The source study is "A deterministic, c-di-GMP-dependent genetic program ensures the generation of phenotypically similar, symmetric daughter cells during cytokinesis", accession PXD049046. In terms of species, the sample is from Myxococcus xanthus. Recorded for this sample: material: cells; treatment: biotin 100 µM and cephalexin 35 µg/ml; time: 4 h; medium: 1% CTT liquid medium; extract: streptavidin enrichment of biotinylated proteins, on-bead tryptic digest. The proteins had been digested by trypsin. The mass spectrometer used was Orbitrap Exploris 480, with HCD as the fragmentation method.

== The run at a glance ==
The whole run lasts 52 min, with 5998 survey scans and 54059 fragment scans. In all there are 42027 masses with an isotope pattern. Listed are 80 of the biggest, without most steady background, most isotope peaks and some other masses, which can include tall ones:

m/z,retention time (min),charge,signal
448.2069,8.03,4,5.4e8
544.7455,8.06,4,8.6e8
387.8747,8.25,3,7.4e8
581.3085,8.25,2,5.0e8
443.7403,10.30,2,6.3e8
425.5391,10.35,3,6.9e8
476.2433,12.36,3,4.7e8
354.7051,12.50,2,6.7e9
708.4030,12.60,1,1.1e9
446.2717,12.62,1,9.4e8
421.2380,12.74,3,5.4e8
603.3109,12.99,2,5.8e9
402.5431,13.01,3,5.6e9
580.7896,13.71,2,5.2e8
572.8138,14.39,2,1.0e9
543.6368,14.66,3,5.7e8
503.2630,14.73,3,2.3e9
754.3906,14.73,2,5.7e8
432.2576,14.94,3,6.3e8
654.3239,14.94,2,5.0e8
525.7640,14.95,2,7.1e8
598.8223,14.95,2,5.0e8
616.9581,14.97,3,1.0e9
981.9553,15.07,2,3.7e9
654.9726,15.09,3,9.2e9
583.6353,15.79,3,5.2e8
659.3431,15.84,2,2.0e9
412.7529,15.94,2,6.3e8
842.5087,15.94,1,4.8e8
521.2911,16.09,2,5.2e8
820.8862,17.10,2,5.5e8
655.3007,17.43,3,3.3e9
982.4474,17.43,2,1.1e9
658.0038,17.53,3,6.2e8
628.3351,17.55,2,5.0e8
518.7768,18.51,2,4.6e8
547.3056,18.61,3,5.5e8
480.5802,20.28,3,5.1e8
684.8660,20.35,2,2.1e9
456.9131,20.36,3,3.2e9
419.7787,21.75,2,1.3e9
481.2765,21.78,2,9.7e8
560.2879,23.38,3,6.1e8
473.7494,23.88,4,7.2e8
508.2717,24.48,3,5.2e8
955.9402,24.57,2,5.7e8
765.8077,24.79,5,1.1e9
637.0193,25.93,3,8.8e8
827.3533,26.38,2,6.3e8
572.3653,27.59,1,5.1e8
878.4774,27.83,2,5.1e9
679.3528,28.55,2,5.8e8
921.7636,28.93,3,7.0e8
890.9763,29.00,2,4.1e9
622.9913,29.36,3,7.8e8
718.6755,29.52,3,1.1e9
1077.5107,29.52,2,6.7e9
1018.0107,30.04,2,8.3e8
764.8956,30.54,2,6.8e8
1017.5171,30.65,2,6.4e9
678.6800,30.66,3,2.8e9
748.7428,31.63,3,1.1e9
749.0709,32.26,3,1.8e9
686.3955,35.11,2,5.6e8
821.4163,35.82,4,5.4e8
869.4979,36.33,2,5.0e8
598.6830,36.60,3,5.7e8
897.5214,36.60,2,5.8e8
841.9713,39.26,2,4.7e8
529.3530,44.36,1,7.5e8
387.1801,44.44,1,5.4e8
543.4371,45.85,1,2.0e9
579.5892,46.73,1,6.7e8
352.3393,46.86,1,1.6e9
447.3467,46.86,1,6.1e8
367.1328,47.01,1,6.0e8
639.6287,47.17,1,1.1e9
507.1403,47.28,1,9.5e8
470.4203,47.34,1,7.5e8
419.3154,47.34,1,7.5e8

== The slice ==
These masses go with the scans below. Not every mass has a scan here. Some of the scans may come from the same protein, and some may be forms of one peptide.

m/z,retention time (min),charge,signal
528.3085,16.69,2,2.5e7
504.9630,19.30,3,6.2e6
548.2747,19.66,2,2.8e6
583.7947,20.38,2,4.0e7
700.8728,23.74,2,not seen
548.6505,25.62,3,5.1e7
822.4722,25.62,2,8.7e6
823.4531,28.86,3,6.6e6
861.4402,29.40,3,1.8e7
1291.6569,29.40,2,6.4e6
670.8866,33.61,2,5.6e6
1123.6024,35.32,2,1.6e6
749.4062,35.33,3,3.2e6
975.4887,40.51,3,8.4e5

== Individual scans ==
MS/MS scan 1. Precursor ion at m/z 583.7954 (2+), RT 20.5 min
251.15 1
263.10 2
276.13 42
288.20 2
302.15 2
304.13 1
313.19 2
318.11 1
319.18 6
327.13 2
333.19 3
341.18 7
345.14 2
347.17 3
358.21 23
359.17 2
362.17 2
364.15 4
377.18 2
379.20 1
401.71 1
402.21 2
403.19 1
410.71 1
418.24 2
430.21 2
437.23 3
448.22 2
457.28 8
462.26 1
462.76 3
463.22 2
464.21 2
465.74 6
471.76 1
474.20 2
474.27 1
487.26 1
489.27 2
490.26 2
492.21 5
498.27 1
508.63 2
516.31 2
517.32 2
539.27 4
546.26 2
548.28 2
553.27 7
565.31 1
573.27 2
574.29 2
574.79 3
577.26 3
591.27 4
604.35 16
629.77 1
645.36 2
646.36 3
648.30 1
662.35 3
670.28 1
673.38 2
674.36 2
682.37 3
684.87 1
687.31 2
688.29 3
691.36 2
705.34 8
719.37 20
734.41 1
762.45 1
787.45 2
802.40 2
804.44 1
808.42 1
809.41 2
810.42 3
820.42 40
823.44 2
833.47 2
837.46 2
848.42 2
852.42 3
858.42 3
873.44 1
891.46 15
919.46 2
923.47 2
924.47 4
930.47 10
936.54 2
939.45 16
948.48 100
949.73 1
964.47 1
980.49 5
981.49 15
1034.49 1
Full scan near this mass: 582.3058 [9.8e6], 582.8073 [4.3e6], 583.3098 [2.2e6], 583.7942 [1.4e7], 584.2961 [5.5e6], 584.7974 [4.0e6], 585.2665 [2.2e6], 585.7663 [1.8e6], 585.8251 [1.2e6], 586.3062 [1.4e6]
Interpretation: AFGATDFVNPK, almost certain
Protein: S-(hydroxymethyl)glutathione dehydrogenase (MXAN_7094, Q1CWL6)
Assigned peaks: {"948.48": "y9", "276.13": "b3", "820.42": "y7", "358.21": "y3", "719.37": "y6", "604.35": "y5", "891.46": "y8", "930.47": "y9-H2O", "457.28": "y4", "341.18": "y3-NH3", "465.74": "y9-H2O++", "319.18": "a4", "539.27": "y10-H2O++", "364.15": "int(TDF)", "347.17": "b4", "574.79": "parent-H2O++", "437.23": "y8-H2O++", "548.28": "y10++", "463.22": "int(TDFV)", "345.14": "int(GATD)", "263.10": "int(DF)", "377.18": "int(FGAT)", "430.21": "b5-H2O", "448.22": "b5", "401.71": "y7-H2O++", "410.71": "y7++", "873.44": "y8-H2O"}
Probable second peptide in the scan: ALGNYEVELR, 2+, precursor 582.31. Ions: y2 288.20, y4 516.31, y5 645.36, b6 648.30, y6 808.42

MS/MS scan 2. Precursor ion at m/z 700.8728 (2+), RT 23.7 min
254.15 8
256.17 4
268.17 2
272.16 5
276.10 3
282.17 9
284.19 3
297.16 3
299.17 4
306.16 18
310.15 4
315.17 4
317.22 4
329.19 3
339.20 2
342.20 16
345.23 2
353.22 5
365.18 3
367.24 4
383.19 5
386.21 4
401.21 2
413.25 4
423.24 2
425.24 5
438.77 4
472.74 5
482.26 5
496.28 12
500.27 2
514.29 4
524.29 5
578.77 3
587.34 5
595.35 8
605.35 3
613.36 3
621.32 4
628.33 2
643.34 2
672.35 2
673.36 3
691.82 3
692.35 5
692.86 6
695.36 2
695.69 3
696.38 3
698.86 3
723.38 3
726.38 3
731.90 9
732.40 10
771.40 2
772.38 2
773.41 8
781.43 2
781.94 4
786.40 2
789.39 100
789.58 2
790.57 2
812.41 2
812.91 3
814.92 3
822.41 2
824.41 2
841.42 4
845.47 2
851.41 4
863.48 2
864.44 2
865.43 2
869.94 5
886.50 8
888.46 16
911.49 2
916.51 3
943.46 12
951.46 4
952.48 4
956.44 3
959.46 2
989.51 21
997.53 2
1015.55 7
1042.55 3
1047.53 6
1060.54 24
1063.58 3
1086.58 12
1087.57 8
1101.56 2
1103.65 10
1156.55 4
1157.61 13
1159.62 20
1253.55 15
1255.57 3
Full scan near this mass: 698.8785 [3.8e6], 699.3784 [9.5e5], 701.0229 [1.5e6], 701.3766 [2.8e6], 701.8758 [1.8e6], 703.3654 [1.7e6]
Interpretation: DKAAELADLEGLR, almost certain
Protein: Pyridoxal phosphate homeostasis protein (MXAN_2641, Q1D913)
Assigned peaks: {"306.16": "b6-NH3++", "1157.61": "y11", "1086.58": "y10", "886.50": "y8", "773.41": "y7", "1015.55": "y9", "587.34": "y5", "315.17": "b3", "386.21": "b4", "297.16": "b3-H2O", "345.23": "y3", "997.53": "y9-H2O", "628.33": "b6"}

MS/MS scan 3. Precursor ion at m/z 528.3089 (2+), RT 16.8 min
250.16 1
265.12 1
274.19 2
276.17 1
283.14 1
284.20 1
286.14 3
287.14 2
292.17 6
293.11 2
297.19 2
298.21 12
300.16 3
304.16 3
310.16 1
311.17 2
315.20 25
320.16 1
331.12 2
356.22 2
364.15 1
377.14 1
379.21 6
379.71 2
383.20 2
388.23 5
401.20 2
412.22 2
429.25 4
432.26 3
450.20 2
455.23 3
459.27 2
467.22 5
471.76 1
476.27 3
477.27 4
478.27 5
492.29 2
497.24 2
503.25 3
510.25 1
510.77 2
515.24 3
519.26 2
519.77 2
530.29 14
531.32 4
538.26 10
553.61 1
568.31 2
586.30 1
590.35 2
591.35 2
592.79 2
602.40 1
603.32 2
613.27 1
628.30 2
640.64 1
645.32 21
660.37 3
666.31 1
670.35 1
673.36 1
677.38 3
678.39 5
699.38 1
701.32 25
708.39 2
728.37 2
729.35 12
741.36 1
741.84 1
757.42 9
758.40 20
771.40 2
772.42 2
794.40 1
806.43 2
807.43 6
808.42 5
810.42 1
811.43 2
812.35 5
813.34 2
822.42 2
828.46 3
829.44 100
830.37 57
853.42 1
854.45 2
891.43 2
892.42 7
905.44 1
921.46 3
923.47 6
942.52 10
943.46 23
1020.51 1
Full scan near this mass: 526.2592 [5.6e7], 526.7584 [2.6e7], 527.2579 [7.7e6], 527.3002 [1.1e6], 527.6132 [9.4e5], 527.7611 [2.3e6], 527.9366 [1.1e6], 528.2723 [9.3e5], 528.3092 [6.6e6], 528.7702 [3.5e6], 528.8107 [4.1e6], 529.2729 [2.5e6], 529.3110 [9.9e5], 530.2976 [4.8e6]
Interpretation: IIAIDTNPAK, almost certain
Protein: S-(hydroxymethyl)glutathione dehydrogenase (MXAN_7094, Q1CWL6)
Assigned peaks: {"829.44": "y8", "315.20": "y3", "645.32": "y6", "758.40": "y7", "530.29": "y5", "298.21": "b3", "942.52": "y9", "429.25": "y4", "300.16": "int(AID)", "811.43": "y8-H2O", "331.12": "int(DTN)", "379.71": "y7++", "412.22": "y4-NH3", "297.19": "y3-H2O", "401.20": "int(AIDT)", "471.76": "y9++", "283.14": "int(NPA)"}
Probable second peptide in the scan: ILEYAYER, 2+, precursor 528.77. Ions: y2 304.16, b3 356.22, y3 467.22, y4 538.26, y5 701.32, y6 830.37, y7 943.46

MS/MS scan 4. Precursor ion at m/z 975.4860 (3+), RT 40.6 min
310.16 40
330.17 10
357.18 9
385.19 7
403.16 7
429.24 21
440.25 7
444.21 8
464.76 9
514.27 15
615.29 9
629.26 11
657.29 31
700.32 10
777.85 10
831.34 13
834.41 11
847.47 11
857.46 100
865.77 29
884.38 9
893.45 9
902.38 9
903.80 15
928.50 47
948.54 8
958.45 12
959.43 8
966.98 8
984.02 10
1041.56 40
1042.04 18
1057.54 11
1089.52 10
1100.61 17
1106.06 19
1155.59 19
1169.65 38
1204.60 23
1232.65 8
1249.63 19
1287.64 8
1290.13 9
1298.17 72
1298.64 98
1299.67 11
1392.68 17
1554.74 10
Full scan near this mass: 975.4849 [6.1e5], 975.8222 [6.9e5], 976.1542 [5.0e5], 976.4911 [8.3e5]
Interpretation: SELPGMVEDAMAGK[Biotin]IQLAPFVTHTR, about even
Protein: S-(hydroxymethyl)glutathione dehydrogenase (MXAN_7094, Q1CWL6), if the peptide is right
Assigned peaks: {"857.46": "y7", "928.50": "y8", "1169.65": "y10", "865.77": "y22+++", "429.24": "y7++", "1155.59": "y19++", "1106.06": "y18++", "1249.63": "y21++", "514.27": "y4", "847.47": "y13++", "629.26": "int(PGMVED)", "330.17": "b3", "984.02": "y16++", "615.29": "b6", "464.76": "y8++", "385.19": "int(PGMV)"}

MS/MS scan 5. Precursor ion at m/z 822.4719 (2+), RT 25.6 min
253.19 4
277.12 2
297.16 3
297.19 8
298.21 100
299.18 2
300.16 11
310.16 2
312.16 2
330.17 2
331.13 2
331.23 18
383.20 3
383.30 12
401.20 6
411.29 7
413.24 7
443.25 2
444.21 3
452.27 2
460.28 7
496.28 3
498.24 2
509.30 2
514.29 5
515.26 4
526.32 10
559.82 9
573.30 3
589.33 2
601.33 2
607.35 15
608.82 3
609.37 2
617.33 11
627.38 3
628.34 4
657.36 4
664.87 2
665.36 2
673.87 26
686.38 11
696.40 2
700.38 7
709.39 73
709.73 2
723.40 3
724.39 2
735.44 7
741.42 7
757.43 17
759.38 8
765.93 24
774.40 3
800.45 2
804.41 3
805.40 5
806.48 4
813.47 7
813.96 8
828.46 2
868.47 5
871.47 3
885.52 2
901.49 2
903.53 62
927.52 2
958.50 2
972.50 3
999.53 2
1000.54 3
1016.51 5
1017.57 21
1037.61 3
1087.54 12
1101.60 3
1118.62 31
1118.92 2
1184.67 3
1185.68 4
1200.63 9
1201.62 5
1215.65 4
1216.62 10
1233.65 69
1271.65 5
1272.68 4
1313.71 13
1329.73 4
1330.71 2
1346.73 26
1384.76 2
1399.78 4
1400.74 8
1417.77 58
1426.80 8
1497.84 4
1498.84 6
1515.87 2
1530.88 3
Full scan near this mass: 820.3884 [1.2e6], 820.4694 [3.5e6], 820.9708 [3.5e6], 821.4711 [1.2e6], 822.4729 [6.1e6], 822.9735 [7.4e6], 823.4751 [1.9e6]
Compared with scan 3, this peptide measures about 588.33 Da heavier. The peaks in common include scan 3's b3. Moved by the same mass: that scan's y3 to 903.53 (y8 here), y4 to 1017.57 (y9 here), y5 to 1118.62 (y10 here), y6 to 1233.65 (y11 here), y7 to 1346.73 (y12 here).
Interpretation: IIAIDTNPAKFELAK, almost certain
Protein: S-(hydroxymethyl)glutathione dehydrogenase (MXAN_7094, Q1CWL6)
Assigned peaks: {"298.21": "b3", "709.39": "y13++", "1233.65": "y11", "903.53": "y8", "1417.77": "y13", "1118.62": "y10", "1346.73": "y12", "673.87": "y12++", "765.93": "y14++", "1017.57": "y9", "331.23": "y3", "757.43": "y14-NH3++", "607.35": "y5", "1313.71": "b12", "383.30": "a4", "617.33": "y11++", "300.16": "int(AID)", "526.32": "b5", "1216.62": "y11-NH3", "559.82": "y10++", "297.19": "int(PAK)", "1400.74": "y13-NH3", "813.96": "parent-NH3++", "1426.80": "b13", "460.28": "y4", "735.44": "y6", "813.47": "parent-H2O++", "741.42": "b7", "700.38": "y13-H2O++", "411.29": "b4", "413.24": "int(IAID)", "1498.84": "b14 isotope", "1497.84": "b14", "1215.65": "y11-H2O", "1399.78": "y13-H2O", "1185.68": "b11 isotope", "806.48": "y7", "657.36": "b12++", "1329.73": "y12-NH3", "573.30": "int(PAKFE)", "1101.60": "y10-NH3", "723.40": "b7-H2O", "1000.54": "y9-NH3", "1184.67": "b11", "1037.61": "b10", "627.38": "b6", "608.82": "y11-NH3++", "331.13": "int(DTN)", "589.33": "y5-H2O", "609.37": "b6-H2O", "724.39": "b7-NH3", "277.12": "int(FE)", "452.27": "y8++", "885.52": "y8-H2O", "665.36": "y12-NH3++", "312.16": "int(IDT-H2O)", "330.17": "int(IDT)", "509.30": "y9++", "664.87": "y12-H2O++", "443.25": "y4-NH3"}

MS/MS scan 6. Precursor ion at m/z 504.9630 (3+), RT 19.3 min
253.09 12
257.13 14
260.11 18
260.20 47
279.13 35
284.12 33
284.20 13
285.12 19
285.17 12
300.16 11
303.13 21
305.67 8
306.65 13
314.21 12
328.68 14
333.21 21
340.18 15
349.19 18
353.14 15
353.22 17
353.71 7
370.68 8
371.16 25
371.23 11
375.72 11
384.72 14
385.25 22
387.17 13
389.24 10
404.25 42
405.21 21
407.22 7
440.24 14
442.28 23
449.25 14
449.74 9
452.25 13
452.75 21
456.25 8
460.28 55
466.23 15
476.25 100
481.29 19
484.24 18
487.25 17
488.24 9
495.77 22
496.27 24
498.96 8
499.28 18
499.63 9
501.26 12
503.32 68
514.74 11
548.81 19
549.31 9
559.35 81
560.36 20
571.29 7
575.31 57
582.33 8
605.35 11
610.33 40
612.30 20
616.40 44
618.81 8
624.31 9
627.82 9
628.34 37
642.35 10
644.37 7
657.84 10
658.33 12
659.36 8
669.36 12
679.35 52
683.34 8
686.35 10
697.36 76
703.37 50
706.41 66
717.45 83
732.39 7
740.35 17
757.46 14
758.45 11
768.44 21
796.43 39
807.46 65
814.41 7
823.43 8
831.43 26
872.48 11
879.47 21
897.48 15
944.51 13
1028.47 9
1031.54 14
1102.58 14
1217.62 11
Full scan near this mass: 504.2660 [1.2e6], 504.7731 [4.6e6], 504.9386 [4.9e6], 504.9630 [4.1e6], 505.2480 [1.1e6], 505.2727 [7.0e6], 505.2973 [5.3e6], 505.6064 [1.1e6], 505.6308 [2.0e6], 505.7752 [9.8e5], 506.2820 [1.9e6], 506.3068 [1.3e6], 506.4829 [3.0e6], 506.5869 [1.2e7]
Interpretation: AGRPVESVTLVAVSK, almost certain
Protein: Pyridoxal phosphate homeostasis protein (MXAN_2641, Q1D913)
Assigned peaks: {"717.45": "y7", "697.36": "b7", "503.32": "y5", "679.35": "b7-H2O", "616.40": "y6", "404.25": "y4", "610.33": "b6", "796.43": "b8", "385.25": "int(TLVA)", "879.47": "b9-H2O", "333.21": "y3", "768.44": "a8", "481.29": "b5", "349.19": "b7++", "499.28": "parent-NH3+++", "340.18": "b7-H2O++", "897.48": "b9", "440.24": "b9-H2O++", "449.25": "b9++", "284.20": "int(LVA)", "285.17": "b3", "314.21": "int(VTL)", "498.96": "parent-H2O+++", "582.33": "b12-NH3++", "305.67": "b6++"}
Probable second peptide in the scan: VVPDASLQQVATER, 3+, precursor 504.94. Ions: y4 476.25, y5 575.31, y6 703.37, y7 831.43, y8 944.51, y9 1031.54, y10 1102.58, y11 1217.62

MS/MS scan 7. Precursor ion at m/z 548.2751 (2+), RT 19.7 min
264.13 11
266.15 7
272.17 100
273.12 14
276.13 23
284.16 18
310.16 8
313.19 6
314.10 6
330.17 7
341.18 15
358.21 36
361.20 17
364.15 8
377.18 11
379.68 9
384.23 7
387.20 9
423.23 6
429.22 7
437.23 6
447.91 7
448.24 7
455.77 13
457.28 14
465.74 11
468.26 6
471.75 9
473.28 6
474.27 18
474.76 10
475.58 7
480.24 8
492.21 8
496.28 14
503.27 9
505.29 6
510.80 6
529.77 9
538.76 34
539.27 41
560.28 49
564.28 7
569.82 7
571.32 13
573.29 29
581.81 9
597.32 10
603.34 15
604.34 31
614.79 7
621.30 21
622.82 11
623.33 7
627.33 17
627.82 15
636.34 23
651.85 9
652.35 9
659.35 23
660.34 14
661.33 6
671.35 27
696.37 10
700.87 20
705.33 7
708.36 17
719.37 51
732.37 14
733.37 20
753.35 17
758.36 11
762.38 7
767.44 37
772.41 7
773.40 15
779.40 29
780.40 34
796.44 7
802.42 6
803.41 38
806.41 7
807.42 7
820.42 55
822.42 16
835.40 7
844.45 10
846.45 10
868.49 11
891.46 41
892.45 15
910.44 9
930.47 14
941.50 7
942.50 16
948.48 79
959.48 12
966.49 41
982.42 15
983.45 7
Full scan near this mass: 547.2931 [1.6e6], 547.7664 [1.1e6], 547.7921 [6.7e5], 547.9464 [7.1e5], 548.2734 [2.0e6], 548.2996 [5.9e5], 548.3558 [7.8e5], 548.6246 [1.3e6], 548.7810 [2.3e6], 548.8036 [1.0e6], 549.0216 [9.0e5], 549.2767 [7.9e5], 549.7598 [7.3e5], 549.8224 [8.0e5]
Against scan 1, the neutral mass is about 71.04 Da lighter. The peaks in common include scan 1's y3, y4, y5, y6, y7, y8 and y9. Moved by the same mass: scan 1's b4 to 276.13 (b3 here), b5 to 377.18 (b4 here).
Interpretation: FGATDFVNPK, almost certain
Protein: S-(hydroxymethyl)glutathione dehydrogenase (MXAN_7094, Q1CWL6)
Assigned peaks: {"948.48": "y9", "820.42": "y7", "719.37": "y6", "539.27": "parent-H2O++", "891.46": "y8", "358.21": "y3", "604.34": "y5", "276.13": "b3", "341.18": "y3-NH3", "457.28": "y4", "930.47": "y9-H2O", "465.74": "y9-H2O++", "377.18": "b4", "364.15": "int(TDF)", "492.21": "b5", "437.23": "y8-H2O++", "802.42": "y7-H2O"}

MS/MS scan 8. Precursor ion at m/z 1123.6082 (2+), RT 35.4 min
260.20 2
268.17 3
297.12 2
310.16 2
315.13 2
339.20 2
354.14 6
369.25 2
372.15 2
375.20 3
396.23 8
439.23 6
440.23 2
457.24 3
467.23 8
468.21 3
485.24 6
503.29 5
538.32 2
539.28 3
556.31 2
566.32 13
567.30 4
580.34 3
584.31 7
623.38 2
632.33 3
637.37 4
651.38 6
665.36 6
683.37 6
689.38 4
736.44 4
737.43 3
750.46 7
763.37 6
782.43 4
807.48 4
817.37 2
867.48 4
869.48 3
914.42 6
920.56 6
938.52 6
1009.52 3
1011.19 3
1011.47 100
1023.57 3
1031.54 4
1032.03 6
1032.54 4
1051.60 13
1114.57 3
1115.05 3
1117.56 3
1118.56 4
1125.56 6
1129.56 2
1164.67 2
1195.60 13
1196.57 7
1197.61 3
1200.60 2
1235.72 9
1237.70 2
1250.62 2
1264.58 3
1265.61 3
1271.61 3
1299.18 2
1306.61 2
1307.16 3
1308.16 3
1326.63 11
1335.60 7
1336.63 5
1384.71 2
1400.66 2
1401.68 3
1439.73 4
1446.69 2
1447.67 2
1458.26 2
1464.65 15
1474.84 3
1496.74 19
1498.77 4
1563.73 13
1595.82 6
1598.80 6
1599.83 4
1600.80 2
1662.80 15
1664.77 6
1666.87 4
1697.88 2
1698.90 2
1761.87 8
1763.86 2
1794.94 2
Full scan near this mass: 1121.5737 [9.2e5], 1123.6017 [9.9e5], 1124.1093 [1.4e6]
Interpretation: ALPGLQAVGLMALPPPTEDEAR, highly likely
Protein: Pyridoxal phosphate homeostasis protein (MXAN_2641, Q1D913)
Assigned peaks: {"1011.47": "y9", "1496.74": "y14", "1051.60": "b11", "1195.60": "y11", "1326.63": "y12", "1235.72": "b13", "396.23": "int(PGLQ)", "750.46": "b8", "920.56": "b10", "1595.82": "y15", "914.42": "y8", "651.38": "b7", "1666.87": "y16", "807.48": "b9", "1031.54": "y20++", "1439.73": "y13", "580.34": "b6", "268.17": "int(LPG)", "375.20": "y3", "1794.94": "y17", "817.37": "y7", "339.20": "b4"}

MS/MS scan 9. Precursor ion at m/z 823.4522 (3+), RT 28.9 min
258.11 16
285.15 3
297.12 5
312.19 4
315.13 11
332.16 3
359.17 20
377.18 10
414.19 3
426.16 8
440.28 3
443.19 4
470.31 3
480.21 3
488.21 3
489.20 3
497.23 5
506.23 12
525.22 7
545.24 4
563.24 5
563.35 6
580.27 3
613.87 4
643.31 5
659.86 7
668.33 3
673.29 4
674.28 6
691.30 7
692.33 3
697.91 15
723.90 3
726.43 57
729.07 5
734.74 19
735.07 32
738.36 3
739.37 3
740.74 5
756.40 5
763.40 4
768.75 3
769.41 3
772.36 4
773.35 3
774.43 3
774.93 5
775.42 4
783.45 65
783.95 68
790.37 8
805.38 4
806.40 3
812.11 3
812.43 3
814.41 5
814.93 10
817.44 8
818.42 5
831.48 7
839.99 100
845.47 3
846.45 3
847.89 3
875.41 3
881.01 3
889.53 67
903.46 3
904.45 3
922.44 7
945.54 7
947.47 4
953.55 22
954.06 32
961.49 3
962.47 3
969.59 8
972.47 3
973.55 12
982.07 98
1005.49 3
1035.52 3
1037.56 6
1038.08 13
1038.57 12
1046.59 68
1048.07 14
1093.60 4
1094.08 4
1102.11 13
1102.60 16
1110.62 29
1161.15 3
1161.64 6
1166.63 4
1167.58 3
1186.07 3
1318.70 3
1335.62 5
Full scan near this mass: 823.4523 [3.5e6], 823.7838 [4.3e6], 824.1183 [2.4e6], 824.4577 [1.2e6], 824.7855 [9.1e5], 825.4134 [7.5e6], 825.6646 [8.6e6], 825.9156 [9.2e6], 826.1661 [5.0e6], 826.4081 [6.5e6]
Interpretation: FTQEGQVLNGPATRPLAAFPVVR, almost certain
Protein: Rieske 2Fe-2S domain-containing protein (HNV28_18285, A0A7Y4MT66)
Assigned peaks: {"839.99": "y16++", "982.07": "y19++", "1046.59": "y20++", "783.95": "y15++ isotope", "889.53": "y17++", "783.45": "y15++", "726.43": "y14++", "954.06": "y18++ isotope", "1110.62": "y21++", "953.55": "y18++", "359.17": "b3-H2O", "258.11": "int(QE)", "697.91": "y13++", "1038.08": "y20-NH3++", "1102.11": "y21-NH3++", "506.23": "b4", "973.55": "y19-NH3++", "315.13": "int(QEG)", "377.18": "b3", "817.44": "parent-H2O+++", "969.59": "y9", "790.37": "b7", "831.48": "y16-NH3++", "691.30": "b6", "1037.56": "y20-H2O++", "563.35": "y10++", "674.28": "b6-NH3", "774.93": "y15-NH3++", "563.24": "b5", "740.74": "y21+++", "297.12": "int(QEG-H2O)", "443.19": "int(QEGQ)", "613.87": "y11++", "673.29": "b6-H2O", "772.36": "b7-H2O", "545.24": "b5-H2O", "881.01": "y17-NH3++", "1161.15": "y22++", "773.35": "b7-NH3", "774.43": "y15-H2O++", "488.21": "b4-H2O", "903.46": "b8", "470.31": "y4", "285.15": "int(GQV)", "846.45": "b16-H2O++", "489.20": "b4-NH3"}

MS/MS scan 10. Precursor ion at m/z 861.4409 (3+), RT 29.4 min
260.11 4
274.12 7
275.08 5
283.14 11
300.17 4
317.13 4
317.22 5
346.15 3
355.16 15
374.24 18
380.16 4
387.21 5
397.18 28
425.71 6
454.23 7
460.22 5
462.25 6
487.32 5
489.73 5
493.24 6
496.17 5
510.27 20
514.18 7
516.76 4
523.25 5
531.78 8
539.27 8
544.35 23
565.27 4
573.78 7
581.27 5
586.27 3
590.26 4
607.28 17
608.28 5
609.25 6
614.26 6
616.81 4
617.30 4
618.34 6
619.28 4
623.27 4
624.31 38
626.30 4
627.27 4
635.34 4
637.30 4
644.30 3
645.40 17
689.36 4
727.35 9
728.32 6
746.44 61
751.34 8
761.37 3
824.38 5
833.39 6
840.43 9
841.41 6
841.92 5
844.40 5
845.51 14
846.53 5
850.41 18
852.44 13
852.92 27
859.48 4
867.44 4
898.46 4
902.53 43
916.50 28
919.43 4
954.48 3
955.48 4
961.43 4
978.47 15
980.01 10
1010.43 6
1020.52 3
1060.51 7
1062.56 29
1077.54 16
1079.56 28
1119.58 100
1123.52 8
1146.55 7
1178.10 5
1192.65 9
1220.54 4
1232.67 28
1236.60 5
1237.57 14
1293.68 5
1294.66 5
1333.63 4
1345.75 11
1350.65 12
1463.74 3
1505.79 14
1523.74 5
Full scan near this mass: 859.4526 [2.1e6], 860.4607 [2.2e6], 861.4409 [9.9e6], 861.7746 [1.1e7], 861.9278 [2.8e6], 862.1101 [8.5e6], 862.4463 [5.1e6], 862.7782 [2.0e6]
Interpretation: INPNANPEQVC[Carbamidomethyl]LLGC[Carbamidomethyl]GVTTGLGAVK, almost certain
Protein: S-(hydroxymethyl)glutathione dehydrogenase (MXAN_7094, Q1CWL6)
Assigned peaks: {"1119.58": "y12", "746.44": "y8", "902.53": "y10", "624.31": "b6", "1062.56": "y11", "397.18": "int(NPNA)", "1232.67": "y13", "544.35": "y6", "510.27": "b5", "850.41": "b8", "374.24": "y4", "645.40": "y7", "607.28": "b6-NH3", "1077.54": "b10", "355.16": "int(PEQ)", "978.47": "b9", "1237.57": "b11", "1505.79": "y15", "845.51": "y9", "1350.65": "b12", "283.14": "int(PNA)", "1345.75": "y14", "980.01": "y19++", "727.35": "int(PEQVC[Carbamidomethyl]L)", "531.78": "y11++", "1060.51": "b10-NH3", "274.12": "int(C[Carbamidomethyl]L)", "454.23": "int(PEQV)", "493.24": "b5-NH3", "833.39": "b8-NH3", "387.21": "int(C[Carbamidomethyl]LL)", "275.08": "int(GC[Carbamidomethyl]G)", "487.32": "y5", "317.22": "y3", "1178.10": "y23++", "260.11": "int(VC[Carbamidomethyl])", "1220.54": "b11-NH3", "623.27": "int(PNANPE)", "317.13": "int(C[Carbamidomethyl]GV)", "961.43": "b9-NH3", "1333.63": "b12-NH3", "1463.74": "b13"}

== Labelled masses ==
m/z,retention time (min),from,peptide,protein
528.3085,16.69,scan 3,IIAIDTNPAK,S-(hydroxymethyl)glutathione dehydrogenase (Q1CWL6)
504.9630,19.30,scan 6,AGRPVESVTLVAVSK,Pyridoxal phosphate homeostasis protein (Q1D913)
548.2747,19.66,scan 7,FGATDFVNPK,S-(hydroxymethyl)glutathione dehydrogenase (Q1CWL6)
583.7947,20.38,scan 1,AFGATDFVNPK,S-(hydroxymethyl)glutathione dehydrogenase (Q1CWL6)
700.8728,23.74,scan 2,DKAAELADLEGLR,Pyridoxal phosphate homeostasis protein (Q1D913)
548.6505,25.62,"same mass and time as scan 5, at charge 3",IIAIDTNPAKFELAK,S-(hydroxymethyl)glutathione dehydrogenase (Q1CWL6)
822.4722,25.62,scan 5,IIAIDTNPAKFELAK,S-(hydroxymethyl)glutathione dehydrogenase (Q1CWL6)
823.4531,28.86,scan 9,FTQEGQVLNGPATRPLAAFPVVR,Rieske 2Fe-2S domain-containing protein (A0A7Y4MT66)
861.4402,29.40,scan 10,INPNANPEQVC[Carbamidomethyl]LLGC[Carbamidomethyl]GVTTGLGAVK,S-(hydroxymethyl)glutathione dehydrogenase (Q1CWL6)
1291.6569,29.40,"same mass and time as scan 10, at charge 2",INPNANPEQVC[Carbamidomethyl]LLGC[Carbamidomethyl]GVTTGLGAVK,S-(hydroxymethyl)glutathione dehydrogenase (Q1CWL6)
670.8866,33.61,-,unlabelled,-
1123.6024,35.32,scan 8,ALPGLQAVGLMALPPPTEDEAR,Pyridoxal phosphate homeostasis protein (Q1D913)
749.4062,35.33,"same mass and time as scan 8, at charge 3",ALPGLQAVGLMALPPPTEDEAR,Pyridoxal phosphate homeostasis protein (Q1D913)
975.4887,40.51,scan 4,SELPGMVEDAMAGK[Biotin]IQLAPFVTHTR (only a guess),"S-(hydroxymethyl)glutathione dehydrogenase (Q1CWL6), if the peptide is right"

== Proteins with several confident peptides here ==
- Scans 1, 3, 5, 7 and 10: 5 peptides of S-(hydroxymethyl)glutathione dehydrogenase (MXAN_7094, Q1CWL6). These scans cover residues 155-179 and 214-239 of its 369 residues. Scan 4 may belong here too.
- Scans 2, 6 and 8: 3 peptides of Pyridoxal phosphate homeostasis protein (MXAN_2641, Q1D913). These scans cover residues 23-37, 65-77 and 152-173 of its 227 residues.